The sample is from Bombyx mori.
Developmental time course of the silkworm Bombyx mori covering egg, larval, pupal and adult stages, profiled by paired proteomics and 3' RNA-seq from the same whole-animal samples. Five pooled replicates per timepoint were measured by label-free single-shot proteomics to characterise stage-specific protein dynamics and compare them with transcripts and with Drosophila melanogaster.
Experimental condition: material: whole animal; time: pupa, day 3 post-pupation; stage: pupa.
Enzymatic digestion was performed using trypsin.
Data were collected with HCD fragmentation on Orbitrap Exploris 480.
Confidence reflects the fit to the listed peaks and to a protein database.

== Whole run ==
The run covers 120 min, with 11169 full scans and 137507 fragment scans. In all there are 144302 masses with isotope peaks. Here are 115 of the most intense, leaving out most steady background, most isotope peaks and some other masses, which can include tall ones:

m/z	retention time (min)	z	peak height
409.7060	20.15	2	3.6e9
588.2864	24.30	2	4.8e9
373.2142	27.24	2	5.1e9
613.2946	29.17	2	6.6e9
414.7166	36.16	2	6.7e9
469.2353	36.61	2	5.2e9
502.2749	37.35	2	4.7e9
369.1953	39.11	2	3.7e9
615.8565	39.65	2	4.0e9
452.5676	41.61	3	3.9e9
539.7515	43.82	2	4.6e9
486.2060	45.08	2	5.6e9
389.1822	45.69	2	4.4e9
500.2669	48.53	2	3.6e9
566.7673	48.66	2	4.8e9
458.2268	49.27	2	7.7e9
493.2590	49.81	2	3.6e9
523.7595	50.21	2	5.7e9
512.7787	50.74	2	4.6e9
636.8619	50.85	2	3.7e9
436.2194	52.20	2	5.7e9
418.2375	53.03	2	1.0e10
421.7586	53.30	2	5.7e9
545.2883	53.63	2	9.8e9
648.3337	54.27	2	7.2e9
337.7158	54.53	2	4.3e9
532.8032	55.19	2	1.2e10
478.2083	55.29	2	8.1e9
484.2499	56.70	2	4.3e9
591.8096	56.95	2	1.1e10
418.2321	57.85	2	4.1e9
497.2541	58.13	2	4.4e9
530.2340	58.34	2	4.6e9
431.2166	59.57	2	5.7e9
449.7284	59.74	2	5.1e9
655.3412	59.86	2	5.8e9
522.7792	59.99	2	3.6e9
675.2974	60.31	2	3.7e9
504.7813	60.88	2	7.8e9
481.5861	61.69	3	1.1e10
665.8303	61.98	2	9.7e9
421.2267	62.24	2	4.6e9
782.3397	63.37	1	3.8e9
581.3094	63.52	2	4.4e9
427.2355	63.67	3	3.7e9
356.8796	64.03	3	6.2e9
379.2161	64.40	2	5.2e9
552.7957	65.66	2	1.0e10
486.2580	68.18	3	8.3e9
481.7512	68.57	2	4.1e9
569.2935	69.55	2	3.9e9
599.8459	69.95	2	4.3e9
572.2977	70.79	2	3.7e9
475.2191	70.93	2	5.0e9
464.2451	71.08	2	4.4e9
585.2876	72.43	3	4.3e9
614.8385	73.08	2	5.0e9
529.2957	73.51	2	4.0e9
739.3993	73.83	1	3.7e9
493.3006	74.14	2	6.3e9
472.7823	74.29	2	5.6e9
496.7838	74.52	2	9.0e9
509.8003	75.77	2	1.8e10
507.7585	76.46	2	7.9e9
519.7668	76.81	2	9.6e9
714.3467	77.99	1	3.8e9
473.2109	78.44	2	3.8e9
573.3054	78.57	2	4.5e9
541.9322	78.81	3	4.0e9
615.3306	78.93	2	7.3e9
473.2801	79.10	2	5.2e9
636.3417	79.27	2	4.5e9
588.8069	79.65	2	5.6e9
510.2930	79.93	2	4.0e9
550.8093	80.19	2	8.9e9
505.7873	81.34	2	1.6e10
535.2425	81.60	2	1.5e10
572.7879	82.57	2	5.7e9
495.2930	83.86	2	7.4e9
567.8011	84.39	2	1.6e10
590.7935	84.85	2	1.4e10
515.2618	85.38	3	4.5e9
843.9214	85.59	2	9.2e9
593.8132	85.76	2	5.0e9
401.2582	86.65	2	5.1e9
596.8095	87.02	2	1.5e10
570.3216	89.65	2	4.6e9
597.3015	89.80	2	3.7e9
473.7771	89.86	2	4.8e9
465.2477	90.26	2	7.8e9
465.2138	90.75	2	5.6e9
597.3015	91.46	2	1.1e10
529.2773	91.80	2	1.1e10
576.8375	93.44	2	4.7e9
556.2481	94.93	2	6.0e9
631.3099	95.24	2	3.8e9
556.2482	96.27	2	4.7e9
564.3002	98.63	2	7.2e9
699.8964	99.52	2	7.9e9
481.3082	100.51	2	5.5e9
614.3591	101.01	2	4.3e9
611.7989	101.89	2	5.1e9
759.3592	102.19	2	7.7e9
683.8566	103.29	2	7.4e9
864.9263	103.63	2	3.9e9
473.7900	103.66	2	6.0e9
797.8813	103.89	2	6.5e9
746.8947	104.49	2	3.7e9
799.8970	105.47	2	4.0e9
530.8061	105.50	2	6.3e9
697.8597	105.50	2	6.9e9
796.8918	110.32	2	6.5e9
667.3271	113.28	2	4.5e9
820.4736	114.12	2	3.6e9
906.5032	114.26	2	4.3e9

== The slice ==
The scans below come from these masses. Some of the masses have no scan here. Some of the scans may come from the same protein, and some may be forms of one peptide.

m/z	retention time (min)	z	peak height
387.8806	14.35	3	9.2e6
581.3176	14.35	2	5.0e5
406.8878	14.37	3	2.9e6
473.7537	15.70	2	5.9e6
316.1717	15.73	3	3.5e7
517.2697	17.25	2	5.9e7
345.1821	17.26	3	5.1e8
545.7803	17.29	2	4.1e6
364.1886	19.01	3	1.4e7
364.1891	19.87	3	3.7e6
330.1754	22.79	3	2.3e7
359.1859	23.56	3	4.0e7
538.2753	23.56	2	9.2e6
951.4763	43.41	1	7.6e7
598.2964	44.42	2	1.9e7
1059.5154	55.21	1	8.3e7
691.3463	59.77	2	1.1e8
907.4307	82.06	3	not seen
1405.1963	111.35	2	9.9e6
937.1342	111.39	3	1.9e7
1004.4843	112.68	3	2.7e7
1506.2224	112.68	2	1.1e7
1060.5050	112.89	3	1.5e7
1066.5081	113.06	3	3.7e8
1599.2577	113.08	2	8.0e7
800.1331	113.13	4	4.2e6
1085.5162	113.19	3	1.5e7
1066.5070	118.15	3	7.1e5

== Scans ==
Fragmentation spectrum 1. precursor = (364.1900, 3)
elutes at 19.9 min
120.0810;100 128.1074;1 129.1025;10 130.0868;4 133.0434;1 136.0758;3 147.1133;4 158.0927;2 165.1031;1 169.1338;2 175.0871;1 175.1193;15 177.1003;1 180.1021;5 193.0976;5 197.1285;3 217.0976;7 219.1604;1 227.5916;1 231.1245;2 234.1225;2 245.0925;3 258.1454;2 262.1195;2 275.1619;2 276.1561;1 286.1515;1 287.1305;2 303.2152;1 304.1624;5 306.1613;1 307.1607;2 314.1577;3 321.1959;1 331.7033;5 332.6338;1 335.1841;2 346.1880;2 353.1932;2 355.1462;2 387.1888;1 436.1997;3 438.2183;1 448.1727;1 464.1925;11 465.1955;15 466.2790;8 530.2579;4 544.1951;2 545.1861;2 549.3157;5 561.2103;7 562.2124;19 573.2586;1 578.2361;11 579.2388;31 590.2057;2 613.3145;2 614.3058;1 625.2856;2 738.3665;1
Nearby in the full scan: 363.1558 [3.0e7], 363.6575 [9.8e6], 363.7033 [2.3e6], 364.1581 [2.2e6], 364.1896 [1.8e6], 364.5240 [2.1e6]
Best candidate: SKHLYE[Carbamidomethyl]EK (prob. 30%); something else (prob. 70%)
Source protein: Low molecular mass lipoprotein 3 (LP3, Q00802) (or a close relative), if the peptide is right
Peaks accounted for: 147.1133 y_1; 276.1561 y_2; 625.2856 y_4; 738.3665 y_5; 438.2183 y_6++; 353.1932 b_3; 177.1003 b_3++; 466.2790 b_4; 129.1025 y_1-H2O; 130.0868 y_1-NH3; 258.1454 y_2-H2O; 335.1841 b_3-H2O; 136.0758 Y immonium

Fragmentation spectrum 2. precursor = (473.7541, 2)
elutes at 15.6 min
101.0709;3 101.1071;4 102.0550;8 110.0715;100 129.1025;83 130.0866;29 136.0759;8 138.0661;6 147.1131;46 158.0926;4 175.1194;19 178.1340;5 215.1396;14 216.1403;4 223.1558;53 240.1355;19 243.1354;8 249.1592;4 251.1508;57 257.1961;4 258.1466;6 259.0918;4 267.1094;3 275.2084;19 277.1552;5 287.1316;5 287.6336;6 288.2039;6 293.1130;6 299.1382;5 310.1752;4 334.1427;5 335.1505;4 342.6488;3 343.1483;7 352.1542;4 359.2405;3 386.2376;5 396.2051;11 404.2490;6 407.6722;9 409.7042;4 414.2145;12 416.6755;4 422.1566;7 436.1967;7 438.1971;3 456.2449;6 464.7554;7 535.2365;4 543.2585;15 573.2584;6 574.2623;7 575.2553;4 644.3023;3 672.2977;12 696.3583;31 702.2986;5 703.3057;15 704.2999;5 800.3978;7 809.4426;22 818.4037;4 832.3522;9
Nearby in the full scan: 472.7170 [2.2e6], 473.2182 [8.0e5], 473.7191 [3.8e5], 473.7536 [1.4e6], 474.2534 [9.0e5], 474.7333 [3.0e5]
Best candidate: HLYEEKK (prob. 99%)
Source protein: Low molecular mass lipoprotein 3 (LP3, Q00802) (or a close relative)
Peaks accounted for: 147.1131 y_1; 275.2084 y_2; 404.2490 y_3; 696.3583 y_5; 809.4426 y_6; 251.1508 b_2; 414.2145 b_3; 543.2585 b_4; 672.2977 b_5; 800.3978 b_6; 129.1025 y_1-H2O; 130.0866 y_1-NH3; 257.1961 y_2-H2O; 386.2376 y_3-H2O; 258.1466 y_4-H2O++; 396.2051 b_3-H2O; 223.1558 a_2; 644.3023 a_5; 249.1592 int. LY-CO; 259.0918 int. EE; 277.1552 int. LY; 293.1130 int. YE; 422.1566 int. YEE; 101.1071 K immonium; 102.0550 E immonium; 110.0715 H immonium; 136.0759 Y immonium

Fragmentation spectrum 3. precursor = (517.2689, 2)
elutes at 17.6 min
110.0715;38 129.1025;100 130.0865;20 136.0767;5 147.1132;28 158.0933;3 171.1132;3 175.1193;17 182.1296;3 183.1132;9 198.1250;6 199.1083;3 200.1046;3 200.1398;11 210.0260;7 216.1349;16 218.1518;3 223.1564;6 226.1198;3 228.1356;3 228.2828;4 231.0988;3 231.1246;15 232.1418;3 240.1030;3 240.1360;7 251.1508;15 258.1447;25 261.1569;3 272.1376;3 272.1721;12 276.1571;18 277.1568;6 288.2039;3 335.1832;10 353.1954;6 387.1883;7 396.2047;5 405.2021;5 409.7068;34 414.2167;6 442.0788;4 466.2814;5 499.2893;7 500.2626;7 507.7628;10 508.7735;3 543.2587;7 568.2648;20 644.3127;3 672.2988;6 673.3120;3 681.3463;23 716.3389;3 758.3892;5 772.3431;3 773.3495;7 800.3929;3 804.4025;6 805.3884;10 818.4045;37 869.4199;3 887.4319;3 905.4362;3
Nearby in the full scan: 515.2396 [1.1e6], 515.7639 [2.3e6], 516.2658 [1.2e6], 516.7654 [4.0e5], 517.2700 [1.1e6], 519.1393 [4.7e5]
Best candidate: SKHLYEEK (prob. 99%)
Source protein: Low molecular mass lipoprotein 3 (LP3, Q00802) (or a close relative)
Peaks accounted for: 147.1132 y_1; 276.1571 y_2; 405.2021 y_3; 568.2648 y_4; 681.3463 y_5; 818.4045 y_6; 409.7068 y_6++; 216.1349 b_2; 353.1954 b_3; 466.2814 b_4; 758.3892 b_6; 887.4319 b_7; 129.1025 y_1-H2O; 130.0865 y_1-NH3; 258.1447 y_2-H2O; 387.1883 y_3-H2O; 800.3929 y_6-H2O; 198.1250 b_2-H2O; 199.1083 b_2-NH3; 335.1832 b_3-H2O; 869.4199 b_7-H2O; 223.1564 int. HL-CO; 251.1508 int. HL; 277.1568 int. LY; 414.2167 int. HLY; 543.2587 int. HLYE; 110.0715 H immonium; 136.0767 Y immonium

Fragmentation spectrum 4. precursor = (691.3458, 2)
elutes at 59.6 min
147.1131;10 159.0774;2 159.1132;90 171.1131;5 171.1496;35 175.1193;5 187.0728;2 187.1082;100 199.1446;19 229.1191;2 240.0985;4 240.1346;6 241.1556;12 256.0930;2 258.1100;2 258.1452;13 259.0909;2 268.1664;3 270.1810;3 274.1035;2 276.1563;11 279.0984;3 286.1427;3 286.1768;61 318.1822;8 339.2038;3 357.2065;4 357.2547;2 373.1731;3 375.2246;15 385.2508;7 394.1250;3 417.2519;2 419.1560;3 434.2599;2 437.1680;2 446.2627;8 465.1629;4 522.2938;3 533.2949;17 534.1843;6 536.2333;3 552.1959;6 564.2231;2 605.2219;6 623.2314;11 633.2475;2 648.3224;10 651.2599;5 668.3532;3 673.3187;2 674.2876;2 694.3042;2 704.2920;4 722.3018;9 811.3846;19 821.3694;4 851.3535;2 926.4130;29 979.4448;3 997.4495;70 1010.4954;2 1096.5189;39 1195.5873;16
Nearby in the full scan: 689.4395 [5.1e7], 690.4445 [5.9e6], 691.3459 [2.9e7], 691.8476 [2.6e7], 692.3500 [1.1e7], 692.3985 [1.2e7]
Best candidate: SVVVADYDSAVEK (prob. 99%)
Source protein: Low molecular mass lipoprotein 3 (LP3, Q00802) (or a close relative)
Peaks accounted for: 147.1131 y_1; 276.1563 y_2; 375.2246 y_3; 446.2627 y_4; 533.2949 y_5; 648.3224 y_6; 811.3846 y_7; 926.4130 y_8; 997.4495 y_9; 1096.5189 y_10; 1195.5873 y_11; 187.1082 b_2; 286.1768 b_3; 258.1452 y_2-H2O; 979.4448 y_9-H2O; 268.1664 b_3-H2O; 159.1132 a_2; 159.0774 int. SA; 171.1131 int. VA; 171.1496 int. VV-CO; 187.0728 int. AD; 199.1446 int. VV; 229.1191 int. VE; 256.0930 int. DSA-H2O; 270.1810 int. VVA; 274.1035 int. DSA; 279.0984 int. DY; 286.1427 int. VAD; 373.1731 int. DSAV; 394.1250 int. DYD; 437.1680 int. YDSA; 465.1629 int. ADYD

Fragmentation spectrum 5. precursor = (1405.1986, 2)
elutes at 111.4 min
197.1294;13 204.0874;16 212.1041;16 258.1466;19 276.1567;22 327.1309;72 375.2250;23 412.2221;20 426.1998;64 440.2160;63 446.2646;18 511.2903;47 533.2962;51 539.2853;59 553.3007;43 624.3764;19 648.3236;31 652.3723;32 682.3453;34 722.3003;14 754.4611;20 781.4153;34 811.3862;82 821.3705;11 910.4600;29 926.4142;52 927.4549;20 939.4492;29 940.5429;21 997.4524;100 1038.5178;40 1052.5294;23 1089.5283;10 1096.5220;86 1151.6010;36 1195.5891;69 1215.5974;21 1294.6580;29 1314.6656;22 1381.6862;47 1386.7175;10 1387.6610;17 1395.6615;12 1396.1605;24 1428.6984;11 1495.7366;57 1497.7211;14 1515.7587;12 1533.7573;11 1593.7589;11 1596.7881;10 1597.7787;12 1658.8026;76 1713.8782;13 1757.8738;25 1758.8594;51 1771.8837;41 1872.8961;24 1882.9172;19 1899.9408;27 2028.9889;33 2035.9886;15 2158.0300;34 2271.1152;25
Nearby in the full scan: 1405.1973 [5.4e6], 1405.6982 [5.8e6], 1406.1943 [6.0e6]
Against scan 4, the neutral mass is about 1427.71 Da heavier. The peaks in common include that scan's y_4, y_5, y_6, y_7, y_8, y_9, y_10 and y_11. Moved by the same mass: scan 4's b_3 to 1713.8782 (b_15 here).
Best candidate: VPNDILEEQLYNSVVVADYDSAVEK (prob. 99%)
Source protein: Low molecular mass lipoprotein 3 (LP3, Q00802) (or a close relative)
Peaks accounted for: 276.1567 y_2; 375.2250 y_3; 446.2646 y_4; 533.2962 y_5; 648.3236 y_6; 811.3862 y_7; 926.4142 y_8; 997.4524 y_9; 1096.5220 y_10; 1195.5891 y_11; 1294.6580 y_12; 1381.6862 y_13; 1495.7366 y_14; 1658.8026 y_15; 1771.8837 y_16; 1899.9408 y_17; 2028.9889 y_18; 2158.0300 y_19; 2271.1152 y_20; 197.1294 b_2; 426.1998 b_4; 539.2853 b_5; 652.3723 b_6; 781.4153 b_7; 910.4600 b_8; 1038.5178 b_9; 1151.6010 b_10; 1314.6656 b_11; 1428.6984 b_12; 1713.8782 b_15; 258.1466 y_2-H2O; 682.3453 y_13-H2O++; 1882.9172 y_17-NH3; 1497.7211 b_13-H2O; 1596.7881 b_14-H2O; 1597.7787 b_14-NH3; 511.2903 a_5; 624.3764 a_6; 212.1041 int. PN; 327.1309 int. PND; 440.2160 int. PNDI; 553.3007 int. PNDIL

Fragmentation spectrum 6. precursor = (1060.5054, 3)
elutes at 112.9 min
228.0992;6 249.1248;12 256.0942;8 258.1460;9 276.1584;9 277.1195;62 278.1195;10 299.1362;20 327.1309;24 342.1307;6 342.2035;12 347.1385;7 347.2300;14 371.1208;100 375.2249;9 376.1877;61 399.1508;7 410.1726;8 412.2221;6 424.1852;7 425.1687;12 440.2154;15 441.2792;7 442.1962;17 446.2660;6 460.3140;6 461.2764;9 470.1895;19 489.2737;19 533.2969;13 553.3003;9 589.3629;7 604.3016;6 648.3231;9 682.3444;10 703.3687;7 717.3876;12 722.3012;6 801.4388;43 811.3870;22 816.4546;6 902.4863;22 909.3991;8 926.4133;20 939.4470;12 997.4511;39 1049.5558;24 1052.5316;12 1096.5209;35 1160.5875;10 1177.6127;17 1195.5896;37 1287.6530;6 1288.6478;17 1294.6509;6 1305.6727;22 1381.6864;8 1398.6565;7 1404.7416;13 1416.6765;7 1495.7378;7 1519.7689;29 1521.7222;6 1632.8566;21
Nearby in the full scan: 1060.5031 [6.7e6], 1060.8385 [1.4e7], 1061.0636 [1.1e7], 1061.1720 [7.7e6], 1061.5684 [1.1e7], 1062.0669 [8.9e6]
Best candidate: ADSD[Dehydrated]VPNDILEEQLYNSVVVADYDSAVEK (prob. 35%); AD[Dehydrated]SDVPNDILEEQLYNSVVVADYDSAVEK (prob. 30%); ADS[Dehydrated]DVPNDILEEQLYNSVVVADYDSAVEK (prob. 15%); something else (prob. 20%)
The fragments leave the site open.
Source protein: Low molecular mass lipoprotein 3 (LP3, Q00802) (or a close relative)
Peaks accounted for, assuming the first: 276.1584 y_2; 375.2249 y_3; 446.2660 y_4; 533.2969 y_5; 648.3231 y_6; 811.3870 y_7; 926.4133 y_8; 997.4511 y_9; 1096.5209 y_10; 1195.5896 y_11; 1294.6509 y_12; 1381.6864 y_13; 1495.7378 y_14; 371.1208 b_4; 470.1895 b_5; 909.3991 b_9; 1521.7222 b_14; 258.1460 y_2-H2O; 682.3444 y_13-H2O++; 256.0942 b_3-H2O; 442.1962 a_5; 327.1309 int. PND; 342.2035 int. DIL; 399.1508 int. DSD[Dehydrated]V; 440.2154 int. PNDI; 553.3003 int. PNDIL

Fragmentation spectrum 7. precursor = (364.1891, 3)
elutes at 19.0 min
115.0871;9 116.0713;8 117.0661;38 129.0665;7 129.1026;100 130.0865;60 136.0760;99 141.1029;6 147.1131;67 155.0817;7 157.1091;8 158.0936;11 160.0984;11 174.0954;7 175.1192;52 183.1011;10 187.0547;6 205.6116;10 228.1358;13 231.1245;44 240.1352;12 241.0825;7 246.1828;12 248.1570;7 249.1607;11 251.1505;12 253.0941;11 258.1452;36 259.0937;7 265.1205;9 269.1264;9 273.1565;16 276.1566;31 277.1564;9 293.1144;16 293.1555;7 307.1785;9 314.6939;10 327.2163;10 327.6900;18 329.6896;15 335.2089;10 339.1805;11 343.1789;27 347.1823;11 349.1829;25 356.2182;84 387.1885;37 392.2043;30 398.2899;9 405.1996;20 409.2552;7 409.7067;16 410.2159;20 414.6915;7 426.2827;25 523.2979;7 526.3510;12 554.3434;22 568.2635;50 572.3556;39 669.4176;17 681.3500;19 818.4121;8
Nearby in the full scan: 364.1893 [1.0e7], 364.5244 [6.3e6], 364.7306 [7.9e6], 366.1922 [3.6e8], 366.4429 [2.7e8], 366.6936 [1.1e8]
Against scan 3, this peptide measures about 57.02 Da heavier. The peaks in common include that scan's y_1, y_2, y_3, y_4, y_5, y_6 and y_6++. Moved by the same mass: scan 3's b_2 to 273.1565, b_3 to 410.2159, b_4 to 523.2979.
Best candidate: SK[Carbamidomethyl]HLYEEK (prob. 60%); [Carbamidomethyl]-SKHLYEEK (prob. 15%); something else (prob. 25%)
The fragments leave the site open.
Source protein: Low molecular mass lipoprotein 3 (LP3, Q00802) (or a close relative), if the peptide is right
Peaks accounted for, assuming the first: 147.1131 y_1; 276.1566 y_2; 405.1996 y_3; 568.2635 y_4; 681.3500 y_5; 818.4121 y_6; 409.7067 y_6++; 273.1565 b_2; 410.2159 b_3; 205.6116 b_3++; 523.2979 b_4; 129.1026 y_1-H2O; 130.0865 y_1-NH3; 258.1452 y_2-H2O; 387.1885 y_3-H2O; 392.2043 b_3-H2O; 136.0760 Y immonium

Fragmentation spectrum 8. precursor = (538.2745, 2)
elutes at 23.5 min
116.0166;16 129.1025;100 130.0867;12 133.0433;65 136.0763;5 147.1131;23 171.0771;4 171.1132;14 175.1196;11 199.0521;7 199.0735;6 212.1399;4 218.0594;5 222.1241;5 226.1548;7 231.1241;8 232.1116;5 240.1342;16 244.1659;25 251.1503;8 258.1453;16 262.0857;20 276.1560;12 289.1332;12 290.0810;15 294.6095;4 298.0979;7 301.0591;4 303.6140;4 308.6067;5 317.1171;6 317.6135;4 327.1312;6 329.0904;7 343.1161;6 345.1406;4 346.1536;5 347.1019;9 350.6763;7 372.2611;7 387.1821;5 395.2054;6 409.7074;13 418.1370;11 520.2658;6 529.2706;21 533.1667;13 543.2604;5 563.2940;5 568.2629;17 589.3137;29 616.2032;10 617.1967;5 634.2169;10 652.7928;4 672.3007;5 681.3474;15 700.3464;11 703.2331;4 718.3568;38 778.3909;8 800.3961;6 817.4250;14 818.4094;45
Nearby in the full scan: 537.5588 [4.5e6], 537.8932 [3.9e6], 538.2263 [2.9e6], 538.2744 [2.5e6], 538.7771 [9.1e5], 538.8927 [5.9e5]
Against scan 3, the neutral mass is about 42.01 Da heavier. Shared peaks include that scan's y_1, y_2, y_4, y_5, y_6 and y_6++. Shifted by that mass: that scan's b_2 to 258.1453, b_3 to 395.2054, b_6 to 800.3961.
Best candidate: [Acetyl]-SKHLYEEK (prob. 85%); something else (prob. 15%)
Source protein: Low molecular mass lipoprotein 3 (LP3, Q00802) (or a close relative)
Peaks accounted for: 147.1131 y_1; 276.1560 y_2; 568.2629 y_4; 681.3474 y_5; 818.4094 y_6; 409.7074 y_6++; 258.1453 b_2; 395.2054 b_3; 800.3961 b_6; 129.1025 y_1-H2O; 130.0867 y_1-NH3; 240.1342 b_2-H2O; 529.2706 precursor-H2O++; 543.2604 int. HLYE; 136.0763 Y immonium

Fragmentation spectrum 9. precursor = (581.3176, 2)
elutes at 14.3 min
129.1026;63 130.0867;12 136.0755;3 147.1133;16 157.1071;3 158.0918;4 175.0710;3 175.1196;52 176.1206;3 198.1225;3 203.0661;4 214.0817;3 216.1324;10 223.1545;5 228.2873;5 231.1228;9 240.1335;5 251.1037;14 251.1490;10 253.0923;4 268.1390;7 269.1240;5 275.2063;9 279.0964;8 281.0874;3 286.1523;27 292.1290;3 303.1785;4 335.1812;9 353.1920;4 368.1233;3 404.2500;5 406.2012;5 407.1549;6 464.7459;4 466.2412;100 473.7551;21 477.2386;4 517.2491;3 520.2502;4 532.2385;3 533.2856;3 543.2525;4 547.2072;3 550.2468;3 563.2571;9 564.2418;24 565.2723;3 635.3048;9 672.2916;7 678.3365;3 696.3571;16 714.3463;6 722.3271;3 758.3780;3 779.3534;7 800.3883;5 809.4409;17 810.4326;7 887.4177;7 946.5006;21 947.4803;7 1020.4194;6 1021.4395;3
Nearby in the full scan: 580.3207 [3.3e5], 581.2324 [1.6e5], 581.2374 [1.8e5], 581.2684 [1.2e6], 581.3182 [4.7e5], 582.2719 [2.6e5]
Relative to scan 3, this peptide measures about 128.10 Da heavier. The peaks in common include scan 3's b_2, b_3, b_6, b_7 and y_1. Moved by the same mass, divided by the ion's charge: scan 3's y_2 to 404.2500 (y_3 here), y_4 to 696.3571 (y_5 here), y_5 to 809.4409 (y_6 here), y_6 to 946.5006 (y_7 here), y_6++ to 473.7551 (y_7++ here).
Best candidate: SKHLYEEKK (prob. 99%)
Source protein: Low molecular mass lipoprotein 3 (LP3, Q00802) (or a close relative)
Peaks accounted for: 147.1133 y_1; 275.2063 y_2; 404.2500 y_3; 533.2856 y_4; 696.3571 y_5; 809.4409 y_6; 946.5006 y_7; 473.7551 y_7++; 216.1324 b_2; 353.1920 b_3; 758.3780 b_6; 887.4177 b_7; 129.1026 y_1-H2O; 130.0867 y_1-NH3; 678.3365 y_5-H2O; 464.7459 y_7-H2O++; 198.1225 b_2-H2O; 335.1812 b_3-H2O; 543.2525 int. HLYE; 550.2468 int. YEEK; 136.0755 Y immonium

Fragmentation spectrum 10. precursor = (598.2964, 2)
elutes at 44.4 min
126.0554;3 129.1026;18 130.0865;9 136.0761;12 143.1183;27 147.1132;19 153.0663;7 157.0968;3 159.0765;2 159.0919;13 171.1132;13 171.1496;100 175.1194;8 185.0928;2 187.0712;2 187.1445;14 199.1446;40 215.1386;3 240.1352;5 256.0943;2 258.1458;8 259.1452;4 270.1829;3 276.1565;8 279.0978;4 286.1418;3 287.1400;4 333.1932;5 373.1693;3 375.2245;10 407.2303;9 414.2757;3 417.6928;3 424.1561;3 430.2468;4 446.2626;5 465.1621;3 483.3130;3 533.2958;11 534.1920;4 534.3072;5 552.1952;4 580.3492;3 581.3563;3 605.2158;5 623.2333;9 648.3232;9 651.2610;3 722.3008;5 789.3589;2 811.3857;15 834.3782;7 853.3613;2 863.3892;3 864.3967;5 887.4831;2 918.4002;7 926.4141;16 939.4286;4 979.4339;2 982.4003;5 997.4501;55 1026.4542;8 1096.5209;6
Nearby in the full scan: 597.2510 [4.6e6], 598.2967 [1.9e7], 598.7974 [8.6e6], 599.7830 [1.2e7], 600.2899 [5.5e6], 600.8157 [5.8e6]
Against scan 4, this peptide measures about 186.10 Da lighter. Shared peaks include that scan's y_3, y_4, y_5, y_6, y_7, y_8, y_9 and y_10.
Best candidate: VVADYDSAVEK (prob. 99%)
Source protein: Low molecular mass lipoprotein 3 (LP3, Q00802) (or a close relative)
Peaks accounted for: 147.1132 y_1; 276.1565 y_2; 375.2245 y_3; 446.2626 y_4; 533.2958 y_5; 648.3232 y_6; 811.3857 y_7; 926.4141 y_8; 997.4501 y_9; 1096.5209 y_10; 199.1446 b_2; 270.1829 b_3; 129.1026 y_1-H2O; 130.0865 y_1-NH3; 258.1458 y_2-H2O; 979.4339 y_9-H2O; 171.1496 a_2; 143.1183 int. VA-CO; 159.0765 int. SA; 171.1132 int. VA; 187.0712 int. AD; 279.0978 int. DY; 286.1418 int. VAD; 465.1621 int. ADYD; 136.0761 Y immonium

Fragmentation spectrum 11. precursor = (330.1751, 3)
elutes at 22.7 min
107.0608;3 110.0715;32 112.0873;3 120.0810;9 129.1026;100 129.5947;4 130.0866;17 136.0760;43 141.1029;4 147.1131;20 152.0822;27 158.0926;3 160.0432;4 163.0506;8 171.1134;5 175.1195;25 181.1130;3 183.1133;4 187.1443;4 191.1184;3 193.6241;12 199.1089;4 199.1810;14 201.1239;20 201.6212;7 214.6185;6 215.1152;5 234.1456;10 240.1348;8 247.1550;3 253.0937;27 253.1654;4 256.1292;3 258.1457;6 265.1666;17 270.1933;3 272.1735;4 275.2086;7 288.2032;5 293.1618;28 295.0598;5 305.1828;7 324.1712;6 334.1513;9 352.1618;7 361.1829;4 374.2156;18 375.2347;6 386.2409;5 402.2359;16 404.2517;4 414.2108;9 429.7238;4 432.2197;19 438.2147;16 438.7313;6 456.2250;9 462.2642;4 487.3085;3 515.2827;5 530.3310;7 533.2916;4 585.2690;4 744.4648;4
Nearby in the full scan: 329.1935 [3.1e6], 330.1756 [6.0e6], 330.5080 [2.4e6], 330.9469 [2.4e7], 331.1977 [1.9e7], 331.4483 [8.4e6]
Relative to scan 2, this peptide measures about 42.01 Da heavier. The peaks in common include that scan's y_1, y_2 and y_3. Shifted by that mass: scan 2's b_2 to 293.1618, b_3 to 456.2250, b_4 to 585.2690.
Best candidate: [Acetyl]-HLYEEKK (prob. 80%); something else (prob. 20%)
Source protein: Low molecular mass lipoprotein 3 (LP3, Q00802) (or a close relative), if the peptide is right
Peaks accounted for: 147.1131 y_1; 275.2086 y_2; 404.2517 y_3; 533.2916 y_4; 293.1618 b_2; 456.2250 b_3; 585.2690 b_4; 129.1026 y_1-H2O; 130.0866 y_1-NH3; 129.5947 y_2-NH3++; 386.2409 y_3-H2O; 193.6241 y_3-H2O++; 515.2827 y_4-H2O; 258.1457 y_4-H2O++; 438.2147 b_3-H2O; 152.0822 a_1; 265.1666 a_2; 324.1712 precursor-H2O+++; 110.0715 H immonium; 136.0760 Y immonium

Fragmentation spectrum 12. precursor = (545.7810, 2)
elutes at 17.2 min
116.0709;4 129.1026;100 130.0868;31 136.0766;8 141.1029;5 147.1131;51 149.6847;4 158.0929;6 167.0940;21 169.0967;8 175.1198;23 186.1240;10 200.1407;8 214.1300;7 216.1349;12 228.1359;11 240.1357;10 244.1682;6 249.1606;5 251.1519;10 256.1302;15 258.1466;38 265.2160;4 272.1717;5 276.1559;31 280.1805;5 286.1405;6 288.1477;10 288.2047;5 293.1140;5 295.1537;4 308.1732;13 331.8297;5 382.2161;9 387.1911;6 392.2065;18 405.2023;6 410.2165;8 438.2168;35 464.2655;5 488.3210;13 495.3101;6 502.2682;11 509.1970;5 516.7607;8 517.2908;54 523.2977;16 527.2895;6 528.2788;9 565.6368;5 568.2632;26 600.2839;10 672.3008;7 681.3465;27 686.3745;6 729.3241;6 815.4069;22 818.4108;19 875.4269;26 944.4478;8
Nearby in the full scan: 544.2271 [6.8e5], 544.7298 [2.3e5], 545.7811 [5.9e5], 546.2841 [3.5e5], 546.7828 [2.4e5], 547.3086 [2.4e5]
Relative to scan 3, this peptide measures about 57.02 Da heavier. Recurring here: scan 3's b_2, y_1, y_2, y_3, y_4 and y_5. Shifted by that mass: that scan's b_3 to 410.2165, b_4 to 523.2977, b_6 to 815.4069, b_7 to 944.4478, y_6 to 875.4269.
Best candidate: SKH[Carbamidomethyl]LYEEK (prob. 75%); something else (prob. 25%)
Source protein: Low molecular mass lipoprotein 3 (LP3, Q00802) (or a close relative), if the peptide is right
Peaks accounted for: 147.1131 y_1; 276.1559 y_2; 405.2023 y_3; 568.2632 y_4; 681.3465 y_5; 875.4269 y_6; 438.2168 y_6++; 502.2682 y_7++; 216.1349 b_2; 410.2165 b_3; 523.2977 b_4; 815.4069 b_6; 944.4478 b_7; 129.1026 y_1-H2O; 130.0868 y_1-NH3; 258.1466 y_2-H2O; 387.1911 y_3-H2O; 392.2065 b_3-H2O; 382.2161 a_3; 293.1140 int. YE; 308.1732 int. H[Carbamidomethyl]L; 136.0766 Y immonium

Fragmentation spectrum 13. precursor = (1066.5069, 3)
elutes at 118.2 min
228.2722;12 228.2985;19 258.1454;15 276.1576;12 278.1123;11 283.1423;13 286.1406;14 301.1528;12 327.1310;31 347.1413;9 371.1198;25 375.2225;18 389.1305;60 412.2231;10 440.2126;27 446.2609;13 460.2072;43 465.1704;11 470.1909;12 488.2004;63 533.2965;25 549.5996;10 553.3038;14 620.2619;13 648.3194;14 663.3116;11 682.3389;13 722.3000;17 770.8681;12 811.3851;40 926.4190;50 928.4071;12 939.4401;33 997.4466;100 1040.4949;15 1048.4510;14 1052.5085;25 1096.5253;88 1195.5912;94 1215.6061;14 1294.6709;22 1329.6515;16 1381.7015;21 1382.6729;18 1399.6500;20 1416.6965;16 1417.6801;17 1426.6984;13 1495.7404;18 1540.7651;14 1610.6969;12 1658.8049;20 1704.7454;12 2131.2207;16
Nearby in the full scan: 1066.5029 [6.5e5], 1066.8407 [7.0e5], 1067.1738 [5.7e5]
Against scan 5, the neutral mass is about 388.12 Da heavier. Recurring here: scan 5's y_8, y_9, y_10, y_11, y_12, y_13, y_14 and y_15. Shifted by that mass: that scan's b_6 to 1040.4949 (b_10 here).
Best candidate: ADSDVPNDILEEQLYNSVVVADYDSAVEK (prob. 99%)
Source protein: Low molecular mass lipoprotein 3 (LP3, Q00802) (or a close relative)
Peaks accounted for: 276.1576 y_2; 375.2225 y_3; 446.2609 y_4; 533.2965 y_5; 648.3194 y_6; 811.3851 y_7; 926.4190 y_8; 997.4466 y_9; 1096.5253 y_10; 1195.5912 y_11; 1294.6709 y_12; 1381.7015 y_13; 1495.7404 y_14; 1658.8049 y_15; 389.1305 b_4; 488.2004 b_5; 1040.4949 b_10; 258.1454 y_2-H2O; 682.3389 y_13-H2O++; 371.1198 b_4-H2O; 470.1909 b_5-H2O; 460.2072 a_5; 283.1423 int. NSV-H2O; 286.1406 int. VAD; 301.1528 int. NSV; 327.1310 int. PND; 553.3038 int. PNDIL

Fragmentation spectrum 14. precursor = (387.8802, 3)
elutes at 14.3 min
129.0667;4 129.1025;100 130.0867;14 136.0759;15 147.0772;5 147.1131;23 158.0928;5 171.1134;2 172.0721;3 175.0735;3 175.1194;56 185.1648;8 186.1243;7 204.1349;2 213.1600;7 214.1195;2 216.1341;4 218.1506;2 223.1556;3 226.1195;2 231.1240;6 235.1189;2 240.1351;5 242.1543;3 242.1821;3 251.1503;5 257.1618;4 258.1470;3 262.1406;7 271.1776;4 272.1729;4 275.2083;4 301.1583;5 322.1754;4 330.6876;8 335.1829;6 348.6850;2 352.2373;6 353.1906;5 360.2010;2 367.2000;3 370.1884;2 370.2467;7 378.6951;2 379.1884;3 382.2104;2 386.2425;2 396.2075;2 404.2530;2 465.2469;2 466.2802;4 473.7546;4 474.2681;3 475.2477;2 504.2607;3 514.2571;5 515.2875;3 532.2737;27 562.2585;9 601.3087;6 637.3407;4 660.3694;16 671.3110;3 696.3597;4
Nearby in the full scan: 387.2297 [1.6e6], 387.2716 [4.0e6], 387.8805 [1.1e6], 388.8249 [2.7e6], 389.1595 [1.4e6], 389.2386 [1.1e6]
The same neutral mass as scan 9, in a different charge state and at about the same time. Shared peaks include scan 9's b_2, b_3, y_1, y_2, y_3, y_5 and y_7++.
Best candidate: SKHLYEEKK (prob. 99%)
Source protein: Low molecular mass lipoprotein 3 (LP3, Q00802) (or a close relative)
Peaks accounted for: 147.1131 y_1; 275.2083 y_2; 404.2530 y_3; 696.3597 y_5; 348.6850 y_5++; 473.7546 y_7++; 216.1341 b_2; 353.1906 b_3; 466.2802 b_4; 129.1025 y_1-H2O; 130.0867 y_1-NH3; 386.2425 y_3-H2O; 515.2875 y_4-H2O; 258.1470 y_4-H2O++; 465.2469 y_7-NH3++; 335.1829 b_3-H2O; 382.2104 precursor-NH3+++; 136.0759 Y immonium

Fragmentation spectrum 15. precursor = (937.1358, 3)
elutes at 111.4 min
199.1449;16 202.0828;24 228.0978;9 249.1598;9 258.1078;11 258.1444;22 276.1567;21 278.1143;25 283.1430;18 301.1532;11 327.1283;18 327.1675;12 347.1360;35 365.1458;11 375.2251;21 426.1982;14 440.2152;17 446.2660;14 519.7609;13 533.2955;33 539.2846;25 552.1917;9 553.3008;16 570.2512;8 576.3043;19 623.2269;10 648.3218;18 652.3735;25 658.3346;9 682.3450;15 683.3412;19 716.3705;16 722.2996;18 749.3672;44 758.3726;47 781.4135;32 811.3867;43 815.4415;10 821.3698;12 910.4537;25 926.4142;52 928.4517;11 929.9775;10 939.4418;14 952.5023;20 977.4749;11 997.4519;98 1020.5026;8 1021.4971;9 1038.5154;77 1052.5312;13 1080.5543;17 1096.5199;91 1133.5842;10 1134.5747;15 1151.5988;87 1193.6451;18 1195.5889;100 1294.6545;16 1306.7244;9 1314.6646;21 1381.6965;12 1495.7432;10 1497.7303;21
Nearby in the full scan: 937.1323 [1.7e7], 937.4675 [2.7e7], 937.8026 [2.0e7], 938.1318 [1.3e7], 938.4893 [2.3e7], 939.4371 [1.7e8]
Same neutral mass as scan 5, at another charge and at about the same time. Shared peaks include that scan's y_7, y_8, y_9, y_10, y_11, y_12, y_13 and y_14.
Best candidate: VPNDILEEQLYNSVVVADYDSAVEK (prob. 98%)
Source protein: Low molecular mass lipoprotein 3 (LP3, Q00802) (or a close relative)
Peaks accounted for: 276.1567 y_2; 375.2251 y_3; 446.2660 y_4; 533.2955 y_5; 648.3218 y_6; 811.3867 y_7; 926.4142 y_8; 997.4519 y_9; 1096.5199 y_10; 1195.5889 y_11; 1294.6545 y_12; 1381.6965 y_13; 1495.7432 y_14; 426.1982 b_4; 539.2846 b_5; 652.3735 b_6; 781.4135 b_7; 910.4537 b_8; 1038.5154 b_9; 1151.5988 b_10; 1314.6646 b_11; 258.1444 y_2-H2O; 682.3450 y_13-H2O++; 1020.5026 b_9-H2O; 1021.4971 b_9-NH3; 1133.5842 b_10-H2O; 1134.5747 b_10-NH3; 1497.7303 b_13-H2O; 199.1449 int. VV; 202.0828 int. NS; 258.1078 int. EQ; 278.1143 int. YN; 283.1430 int. NSV-H2O; 301.1532 int. NSV; 347.1360 int. YNS-H2O; 365.1458 int. YNS; 440.2152 int. PNDI; 553.3008 int. PNDIL

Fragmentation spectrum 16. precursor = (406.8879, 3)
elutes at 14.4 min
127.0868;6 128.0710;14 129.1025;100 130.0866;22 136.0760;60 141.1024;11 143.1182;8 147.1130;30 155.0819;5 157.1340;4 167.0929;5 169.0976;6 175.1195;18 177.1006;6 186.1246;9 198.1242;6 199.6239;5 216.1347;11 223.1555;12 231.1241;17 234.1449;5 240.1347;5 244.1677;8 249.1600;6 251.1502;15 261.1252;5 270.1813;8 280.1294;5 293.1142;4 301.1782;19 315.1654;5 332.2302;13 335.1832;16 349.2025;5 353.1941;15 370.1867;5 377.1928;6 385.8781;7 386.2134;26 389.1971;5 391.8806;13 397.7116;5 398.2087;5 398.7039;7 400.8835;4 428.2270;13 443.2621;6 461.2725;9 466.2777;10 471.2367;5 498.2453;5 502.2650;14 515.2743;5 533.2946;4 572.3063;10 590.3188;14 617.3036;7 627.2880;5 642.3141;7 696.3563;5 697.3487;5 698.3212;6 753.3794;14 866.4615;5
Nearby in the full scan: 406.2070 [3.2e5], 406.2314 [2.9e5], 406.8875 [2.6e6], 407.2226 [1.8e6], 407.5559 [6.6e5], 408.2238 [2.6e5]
Compared with scan 9, the neutral mass is about 57.02 Da heavier. The peaks in common include that scan's b_2, b_3 and y_1. Moved by the same mass: that scan's y_2 to 332.2302, y_3 to 461.2725, y_4 to 590.3188, y_5 to 753.3794, y_6 to 866.4615.
Best candidate: SKHLYEEK[Carbamidomethyl]K (prob. 75%); something else (prob. 25%)
Source protein: Low molecular mass lipoprotein 3 (LP3, Q00802) (or a close relative), if the peptide is right
Peaks accounted for: 147.1130 y_1; 332.2302 y_2; 461.2725 y_3; 590.3188 y_4; 753.3794 y_5; 377.1928 y_5++; 866.4615 y_6; 502.2650 y_7++; 216.1347 b_2; 353.1941 b_3; 177.1006 b_3++; 466.2777 b_4; 129.1025 y_1-H2O; 130.0866 y_1-NH3; 443.2621 y_3-H2O; 572.3063 y_4-H2O; 198.1242 b_2-H2O; 335.1832 b_3-H2O; 400.8835 precursor-H2O+++; 136.0760 Y immonium

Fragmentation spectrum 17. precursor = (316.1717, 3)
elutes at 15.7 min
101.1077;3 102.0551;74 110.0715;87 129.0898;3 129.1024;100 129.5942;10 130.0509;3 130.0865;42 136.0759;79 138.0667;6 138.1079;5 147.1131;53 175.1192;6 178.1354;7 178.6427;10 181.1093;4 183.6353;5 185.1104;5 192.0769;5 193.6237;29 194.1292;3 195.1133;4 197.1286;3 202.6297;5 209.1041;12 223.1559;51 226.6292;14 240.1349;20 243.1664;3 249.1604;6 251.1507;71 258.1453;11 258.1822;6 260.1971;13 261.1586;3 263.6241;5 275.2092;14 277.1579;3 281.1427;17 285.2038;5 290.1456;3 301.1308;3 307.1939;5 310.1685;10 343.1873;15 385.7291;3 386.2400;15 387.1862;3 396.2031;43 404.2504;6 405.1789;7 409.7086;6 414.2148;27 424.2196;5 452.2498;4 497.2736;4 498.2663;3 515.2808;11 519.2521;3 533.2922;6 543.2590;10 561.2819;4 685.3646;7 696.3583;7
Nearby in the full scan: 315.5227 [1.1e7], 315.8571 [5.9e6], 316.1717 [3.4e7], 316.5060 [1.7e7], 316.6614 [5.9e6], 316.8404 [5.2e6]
The same neutral mass as scan 2, in a different charge state and at about the same time. The peaks in common include scan 2's b_2, b_3, b_4, y_1, y_2, y_3 and y_5.
Best candidate: HLYEEKK (prob. 99%)
Source protein: Low molecular mass lipoprotein 3 (LP3, Q00802) (or a close relative)
Peaks accounted for: 147.1131 y_1; 275.2092 y_2; 138.1079 y_2++; 404.2504 y_3; 202.6297 y_3++; 533.2922 y_4; 696.3583 y_5; 251.1507 b_2; 414.2148 b_3; 543.2590 b_4; 129.1024 y_1-H2O; 130.0865 y_1-NH3; 258.1822 y_2-NH3; 129.5942 y_2-NH3++; 386.2400 y_3-H2O; 193.6237 y_3-H2O++; 515.2808 y_4-H2O; 258.1453 y_4-H2O++; 396.2031 b_3-H2O; 223.1559 a_2; 310.1685 precursor-H2O+++; 249.1604 int. LY-CO; 277.1579 int. LY; 387.1862 int. EEK; 101.1077 K immonium; 102.0551 E immonium; 110.0715 H immonium; 136.0759 Y immonium

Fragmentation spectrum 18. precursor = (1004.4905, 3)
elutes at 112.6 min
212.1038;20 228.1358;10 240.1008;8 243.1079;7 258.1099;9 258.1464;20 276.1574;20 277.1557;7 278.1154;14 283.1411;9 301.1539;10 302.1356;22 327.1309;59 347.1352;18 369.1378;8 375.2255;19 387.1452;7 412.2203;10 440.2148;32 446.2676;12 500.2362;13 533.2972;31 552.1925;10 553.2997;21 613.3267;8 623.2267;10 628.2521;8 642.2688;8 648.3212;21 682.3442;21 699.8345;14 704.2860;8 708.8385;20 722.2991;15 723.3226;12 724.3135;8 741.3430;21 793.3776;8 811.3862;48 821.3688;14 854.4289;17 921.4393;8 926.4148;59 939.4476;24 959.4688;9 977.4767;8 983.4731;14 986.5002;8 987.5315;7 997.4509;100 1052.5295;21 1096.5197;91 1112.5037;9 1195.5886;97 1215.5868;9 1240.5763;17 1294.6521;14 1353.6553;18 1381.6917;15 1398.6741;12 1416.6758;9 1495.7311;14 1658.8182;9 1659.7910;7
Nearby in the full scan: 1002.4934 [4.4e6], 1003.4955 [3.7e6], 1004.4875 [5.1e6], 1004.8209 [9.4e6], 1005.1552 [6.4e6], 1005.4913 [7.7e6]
Against scan 13, the neutral mass is about 186.05 Da lighter. Recurring here: that scan's y_7, y_8, y_9, y_10, y_11, y_12, y_13 and y_14. Shifted by that mass: that scan's b_10 to 854.4289 (b_8 here).
Best candidate: SDVPNDILEEQLYNSVVVADYDSAVEK (prob. 90%)
Source protein: Low molecular mass lipoprotein 3 (LP3, Q00802) (or a close relative)
Peaks accounted for: 276.1574 y_2; 375.2255 y_3; 446.2676 y_4; 533.2972 y_5; 648.3212 y_6; 811.3862 y_7; 926.4148 y_8; 997.4509 y_9; 1096.5197 y_10; 1195.5886 y_11; 1294.6521 y_12; 1381.6917 y_13; 1495.7311 y_14; 302.1356 b_3; 741.3430 b_7; 854.4289 b_8; 983.4731 b_9; 1112.5037 b_10; 1240.5763 b_11; 1353.6553 b_12; 258.1464 y_2-H2O; 793.3776 y_7-H2O; 682.3442 y_13-H2O++; 724.3135 b_7-NH3; 212.1038 int. PN; 240.1008 int. EQ-H2O; 258.1099 int. EQ; 277.1557 int. LY; 278.1154 int. YN; 283.1411 int. NSV-H2O; 301.1539 int. NSV; 327.1309 int. PND; 440.2148 int. PNDI; 500.2362 int. LEEQ; 553.2997 int. PNDIL

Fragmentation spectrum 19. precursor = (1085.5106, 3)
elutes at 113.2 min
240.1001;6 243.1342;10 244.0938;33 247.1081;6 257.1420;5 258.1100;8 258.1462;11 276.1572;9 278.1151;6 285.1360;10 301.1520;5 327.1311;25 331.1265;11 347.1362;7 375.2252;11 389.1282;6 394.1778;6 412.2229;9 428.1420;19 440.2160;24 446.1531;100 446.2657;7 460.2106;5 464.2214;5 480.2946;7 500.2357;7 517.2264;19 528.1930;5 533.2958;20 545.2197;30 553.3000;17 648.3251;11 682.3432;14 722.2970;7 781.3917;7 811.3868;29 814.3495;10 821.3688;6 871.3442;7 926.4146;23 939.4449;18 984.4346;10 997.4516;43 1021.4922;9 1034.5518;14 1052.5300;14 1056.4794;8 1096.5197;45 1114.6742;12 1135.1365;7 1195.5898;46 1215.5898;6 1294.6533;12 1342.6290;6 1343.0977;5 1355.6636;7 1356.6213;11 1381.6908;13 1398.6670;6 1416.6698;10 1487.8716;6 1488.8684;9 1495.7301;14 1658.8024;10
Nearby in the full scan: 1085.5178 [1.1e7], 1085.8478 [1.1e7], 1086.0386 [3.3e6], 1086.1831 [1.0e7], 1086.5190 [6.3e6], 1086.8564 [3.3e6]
Compared with scan 13, the neutral mass is about 57.01 Da heavier. Recurring here: that scan's y_8, y_9, y_10, y_11, y_12, y_13, y_14 and y_15. Moved by the same mass: that scan's b_4 to 446.1531, b_5 to 545.2197.
Best candidate: [Carbamidomethyl]-ADSDVPNDILEEQLYNSVVVADYDSAVEK (prob. 70%); AD[Carbamidomethyl]SDVPNDILEEQLYNSVVVADYDSAVEK (prob. 5%); something else (prob. 25%)
The fragments leave the site open.
Source protein: Low molecular mass lipoprotein 3 (LP3, Q00802) (or a close relative), if the peptide is right
Peaks accounted for, assuming the first: 276.1572 y_2; 375.2252 y_3; 446.2657 y_4; 533.2958 y_5; 648.3251 y_6; 811.3868 y_7; 926.4146 y_8; 997.4516 y_9; 1096.5197 y_10; 1195.5898 y_11; 1294.6533 y_12; 1381.6908 y_13; 1495.7301 y_14; 1658.8024 y_15; 1355.6636 y_24++; 244.0938 b_2; 331.1265 b_3; 446.1531 b_4; 545.2197 b_5; 871.3442 b_8; 984.4346 b_9; 258.1462 y_2-H2O; 682.3432 y_13-H2O++; 428.1420 b_4-H2O; 517.2264 a_5; 240.1001 int. EQ-H2O; 243.1342 int. LE; 258.1100 int. EQ; 278.1151 int. YN; 301.1520 int. NSV; 327.1311 int. PND; 440.2160 int. PNDI; 500.2357 int. LEEQ; 553.3000 int. PNDIL

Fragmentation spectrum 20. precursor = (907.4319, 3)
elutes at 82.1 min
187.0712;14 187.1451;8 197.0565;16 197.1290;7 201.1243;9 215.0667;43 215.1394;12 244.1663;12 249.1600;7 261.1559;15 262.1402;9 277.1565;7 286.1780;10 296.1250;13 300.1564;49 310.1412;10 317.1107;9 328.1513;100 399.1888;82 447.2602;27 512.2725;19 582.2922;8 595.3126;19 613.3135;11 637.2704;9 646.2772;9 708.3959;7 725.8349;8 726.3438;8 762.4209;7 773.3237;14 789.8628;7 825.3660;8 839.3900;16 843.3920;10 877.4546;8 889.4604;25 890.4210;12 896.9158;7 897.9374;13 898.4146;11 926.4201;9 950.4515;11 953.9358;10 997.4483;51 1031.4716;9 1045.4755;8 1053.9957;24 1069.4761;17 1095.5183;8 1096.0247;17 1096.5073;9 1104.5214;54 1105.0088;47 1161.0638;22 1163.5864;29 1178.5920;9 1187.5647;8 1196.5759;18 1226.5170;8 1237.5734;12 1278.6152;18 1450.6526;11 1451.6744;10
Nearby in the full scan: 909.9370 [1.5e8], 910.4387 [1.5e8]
Best candidate: D[Carbamidomethyl]GLAVTLSNDVQGDDGRPAYGDGKDK (prob. 30%); [Carbamidomethyl]-DGLAVTLSNDVQGDDGRPAYGDGKDK (prob. 20%); something else (prob. 50%)
The fragments leave the site open.
Source protein: a variant or close relative of Low molecular mass lipoprotein 3 (LP3, Q00802), if the peptide is right
Peaks accounted for, assuming the first: 262.1402 y_2; 447.2602 y_4; 950.4515 y_9; 1163.5864 y_11; 582.2922 y_11++; 1278.6152 y_12; 1450.6526 y_14; 725.8349 y_14++; 789.8628 y_15++; 839.3900 y_16++; 896.9158 y_17++; 953.9358 y_18++; 997.4483 y_19++; 1053.9957 y_20++; 1104.5214 y_21++; 1045.4755 y_20-NH3++; 1095.5183 y_21-H2O++; 317.1107 int. SND; 1096.0247 y_21-H2O++ iso1

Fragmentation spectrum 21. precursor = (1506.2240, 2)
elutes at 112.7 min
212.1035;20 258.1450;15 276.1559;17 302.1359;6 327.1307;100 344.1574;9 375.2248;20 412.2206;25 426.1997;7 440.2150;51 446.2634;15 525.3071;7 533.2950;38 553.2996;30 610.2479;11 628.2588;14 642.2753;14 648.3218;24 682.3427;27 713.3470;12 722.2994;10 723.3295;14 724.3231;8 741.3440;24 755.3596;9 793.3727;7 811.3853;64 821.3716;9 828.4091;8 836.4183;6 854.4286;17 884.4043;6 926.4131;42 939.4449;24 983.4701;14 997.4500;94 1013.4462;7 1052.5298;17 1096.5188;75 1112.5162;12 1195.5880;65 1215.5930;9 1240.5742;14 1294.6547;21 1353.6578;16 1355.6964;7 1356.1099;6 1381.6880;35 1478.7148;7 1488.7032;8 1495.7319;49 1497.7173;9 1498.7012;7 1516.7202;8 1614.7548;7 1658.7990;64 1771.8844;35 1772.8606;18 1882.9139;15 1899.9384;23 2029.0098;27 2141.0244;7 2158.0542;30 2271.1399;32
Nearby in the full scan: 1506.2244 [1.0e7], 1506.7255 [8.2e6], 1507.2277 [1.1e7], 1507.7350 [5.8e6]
The same neutral mass as scan 18, in a different charge state and at about the same time. Shared peaks include scan 18's y_7, y_8, y_9, y_10, y_11, y_12, y_13 and y_14.
Best candidate: SDVPNDILEEQLYNSVVVADYDSAVEK (prob. 99%)
Source protein: Low molecular mass lipoprotein 3 (LP3, Q00802) (or a close relative)
Peaks accounted for: 276.1559 y_2; 375.2248 y_3; 446.2634 y_4; 533.2950 y_5; 648.3218 y_6; 811.3853 y_7; 926.4131 y_8; 997.4500 y_9; 1096.5188 y_10; 1195.5880 y_11; 1294.6547 y_12; 1381.6880 y_13; 1495.7319 y_14; 1658.7990 y_15; 1771.8844 y_16; 1899.9384 y_17; 302.1359 b_3; 628.2588 b_6; 741.3440 b_7; 854.4286 b_8; 983.4701 b_9; 1112.5162 b_10; 1240.5742 b_11; 1353.6578 b_12; 1516.7202 b_13; 258.1450 y_2-H2O; 793.3727 y_7-H2O; 682.3427 y_13-H2O++; 1478.7148 y_14-NH3; 1882.9139 y_17-NH3; 610.2479 b_6-H2O; 723.3295 b_7-H2O; 724.3231 b_7-NH3; 836.4183 b_8-H2O; 1498.7012 b_13-H2O; 713.3470 a_7; 1497.7173 precursor-NH3++; 212.1035 int. PN; 327.1307 int. PND; 426.1997 int. DVPN; 440.2150 int. PNDI; 553.2996 int. PNDIL

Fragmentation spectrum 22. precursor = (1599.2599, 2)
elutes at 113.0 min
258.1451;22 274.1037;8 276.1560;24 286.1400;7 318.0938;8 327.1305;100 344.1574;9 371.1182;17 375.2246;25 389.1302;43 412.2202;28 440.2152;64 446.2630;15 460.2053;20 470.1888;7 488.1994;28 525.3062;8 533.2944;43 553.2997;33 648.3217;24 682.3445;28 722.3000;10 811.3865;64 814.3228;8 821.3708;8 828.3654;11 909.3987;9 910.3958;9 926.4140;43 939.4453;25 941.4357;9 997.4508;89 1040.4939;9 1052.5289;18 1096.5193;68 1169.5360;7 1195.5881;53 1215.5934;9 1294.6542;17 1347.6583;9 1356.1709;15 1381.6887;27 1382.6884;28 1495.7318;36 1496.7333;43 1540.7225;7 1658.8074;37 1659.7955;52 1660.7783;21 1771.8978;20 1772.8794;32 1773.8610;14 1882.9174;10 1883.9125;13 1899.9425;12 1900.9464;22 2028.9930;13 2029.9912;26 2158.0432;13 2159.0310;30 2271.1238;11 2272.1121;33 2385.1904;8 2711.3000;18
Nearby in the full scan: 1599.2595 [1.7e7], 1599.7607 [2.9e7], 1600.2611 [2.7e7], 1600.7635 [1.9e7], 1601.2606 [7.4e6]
The same neutral mass as scan 13, in a different charge state, but 5 min earlier. Shared peaks include that scan's y_8, y_9, y_10, y_11, y_12, y_13, y_14 and y_15.
Best candidate: ADSDVPNDILEEQLYNSVVVADYDSAVEK (prob. 99%)
Source protein: Low molecular mass lipoprotein 3 (LP3, Q00802) (or a close relative)
Peaks accounted for: 276.1560 y_2; 375.2246 y_3; 446.2630 y_4; 533.2944 y_5; 648.3217 y_6; 811.3865 y_7; 926.4140 y_8; 997.4508 y_9; 1096.5193 y_10; 1195.5881 y_11; 1294.6542 y_12; 1381.6887 y_13; 1495.7318 y_14; 1658.8074 y_15; 1899.9425 y_17; 2028.9930 y_18; 2158.0432 y_19; 2271.1238 y_20; 274.1037 b_3; 389.1302 b_4; 488.1994 b_5; 814.3228 b_8; 1040.4939 b_10; 1169.5360 b_11; 2272.1121 b_21; 258.1451 y_2-H2O; 1882.9174 y_17-NH3; 371.1182 b_4-H2O; 470.1888 b_5-H2O; 909.3987 b_9-H2O; 460.2053 a_5; 286.1400 int. VAD; 318.0938 int. DSD; 327.1305 int. PND; 440.2152 int. PNDI; 553.2997 int. PNDIL; 682.3445 int. PNDILE; 910.3958 b_9-H2O iso1; 1382.6884 y_13 iso1; 1496.7333 y_14 iso1; 1883.9125 y_17-NH3 iso1; 1900.9464 y_17 iso1; 2029.9912 y_18 iso1; 2159.0310 y_19 iso1

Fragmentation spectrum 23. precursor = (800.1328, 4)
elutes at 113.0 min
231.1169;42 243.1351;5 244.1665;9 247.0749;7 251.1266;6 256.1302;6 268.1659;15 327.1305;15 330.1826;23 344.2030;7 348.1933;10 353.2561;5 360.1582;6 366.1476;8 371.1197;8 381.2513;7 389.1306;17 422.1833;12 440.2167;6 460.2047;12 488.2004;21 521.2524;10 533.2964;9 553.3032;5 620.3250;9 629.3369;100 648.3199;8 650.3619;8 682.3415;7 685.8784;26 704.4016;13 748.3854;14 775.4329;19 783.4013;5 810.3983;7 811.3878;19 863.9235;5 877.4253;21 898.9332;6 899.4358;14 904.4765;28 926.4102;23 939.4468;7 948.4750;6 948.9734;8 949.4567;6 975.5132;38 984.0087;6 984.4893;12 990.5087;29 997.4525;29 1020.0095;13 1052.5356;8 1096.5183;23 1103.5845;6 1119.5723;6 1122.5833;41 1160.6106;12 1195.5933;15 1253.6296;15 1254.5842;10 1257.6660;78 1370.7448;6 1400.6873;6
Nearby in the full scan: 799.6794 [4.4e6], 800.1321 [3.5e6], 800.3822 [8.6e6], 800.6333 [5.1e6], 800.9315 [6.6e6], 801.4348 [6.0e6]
The same neutral mass as scan 22, in a different charge state and at about the same time. The peaks in common include that scan's b_5, y_5, y_6, y_7, y_8, y_9, y_10 and y_11.
Best candidate: ADSDVPNDILEEQLYNSVVVADYDSAVEK (prob. 90%)
Source protein: Low molecular mass lipoprotein 3 (LP3, Q00802) (or a close relative)
Peaks accounted for: 533.2964 y_5; 648.3199 y_6; 811.3878 y_7; 926.4102 y_8; 997.4525 y_9; 1096.5183 y_10; 1195.5933 y_11; 389.1306 b_4; 488.2004 b_5; 682.3415 y_13-H2O++; 877.4253 y_16-H2O++; 371.1197 b_4-H2O; 460.2047 a_5; 327.1305 int. PND; 440.2167 int. PNDI; 553.3032 int. PNDIL
Likely also present: MVLPGILEQVVSC[Carbamidomethyl]R (2+), giving 231.1169 b_2; 344.2030 b_3; 422.1833 y_3; 521.2524 y_4; 620.3250 y_5; 990.5087 y_8; 1103.5845 y_9; 1160.6106 y_10; 1257.6660 y_11; 1370.7448 y_12

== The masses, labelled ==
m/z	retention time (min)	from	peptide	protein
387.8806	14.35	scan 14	SKHLYEEKK	LP3 (or a close relative)
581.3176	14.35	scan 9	SKHLYEEKK	LP3 (or a close relative)
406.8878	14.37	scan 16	SKHLYEEK[Carbamidomethyl]K (uncertain)	LP3 (or a close relative), if the peptide is right
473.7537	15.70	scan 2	HLYEEKK	LP3 (or a close relative)
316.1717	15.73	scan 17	HLYEEKK	LP3 (or a close relative)
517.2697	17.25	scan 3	SKHLYEEK	LP3 (or a close relative)
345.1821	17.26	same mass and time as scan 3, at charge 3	SKHLYEEK	LP3 (or a close relative)
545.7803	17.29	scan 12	SKH[Carbamidomethyl]LYEEK (uncertain)	LP3 (or a close relative), if the peptide is right
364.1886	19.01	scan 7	SK[Carbamidomethyl]HLYEEK (uncertain)	LP3 (or a close relative), if the peptide is right
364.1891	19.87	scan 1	SKHLYE[Carbamidomethyl]EK (only a guess)	LP3 (or a close relative), if the peptide is right
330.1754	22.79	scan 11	[Acetyl]-HLYEEKK (uncertain)	LP3 (or a close relative), if the peptide is right
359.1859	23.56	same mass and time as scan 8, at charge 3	[Acetyl]-SKHLYEEK	LP3 (or a close relative)
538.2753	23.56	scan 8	[Acetyl]-SKHLYEEK	LP3 (or a close relative)
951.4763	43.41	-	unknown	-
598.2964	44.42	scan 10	VVADYDSAVEK	LP3 (or a close relative)
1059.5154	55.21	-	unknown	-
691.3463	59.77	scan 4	SVVVADYDSAVEK	LP3 (or a close relative)
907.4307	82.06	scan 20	D[Carbamidomethyl]GLAVTLSNDVQGDDGRPAYGDGKDK (only a guess)	a variant or close relative of LP3, if the peptide is right
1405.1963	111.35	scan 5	VPNDILEEQLYNSVVVADYDSAVEK	LP3 (or a close relative)
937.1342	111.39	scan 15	VPNDILEEQLYNSVVVADYDSAVEK	LP3 (or a close relative)
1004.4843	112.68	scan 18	SDVPNDILEEQLYNSVVVADYDSAVEK	LP3 (or a close relative)
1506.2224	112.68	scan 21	SDVPNDILEEQLYNSVVVADYDSAVEK	LP3 (or a close relative)
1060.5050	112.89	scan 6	ADSD[Dehydrated]VPNDILEEQLYNSVVVADYDSAVEK (site uncertain)	LP3 (or a close relative)
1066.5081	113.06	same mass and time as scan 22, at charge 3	ADSDVPNDILEEQLYNSVVVADYDSAVEK	LP3 (or a close relative)
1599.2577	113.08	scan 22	ADSDVPNDILEEQLYNSVVVADYDSAVEK	LP3 (or a close relative)
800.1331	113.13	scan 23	ADSDVPNDILEEQLYNSVVVADYDSAVEK	LP3 (or a close relative)
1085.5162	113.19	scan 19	[Carbamidomethyl]-ADSDVPNDILEEQLYNSVVVADYDSAVEK (uncertain)	LP3 (or a close relative), if the peptide is right
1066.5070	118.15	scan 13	ADSDVPNDILEEQLYNSVVVADYDSAVEK	LP3 (or a close relative)

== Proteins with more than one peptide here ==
- Scans 2, 3, 4, 5, 6, 8, 9, 10, 13, 14, 15, 17, 18, 21, 22 and 23: 8 peptides of Low molecular mass lipoprotein 3 (LP3, Q00802). These scans cover residues 18-55 of its 256 residues. Each could also come from a close relative. Scans 1, 7, 11, 12, 16, 19 and 20 may belong here too.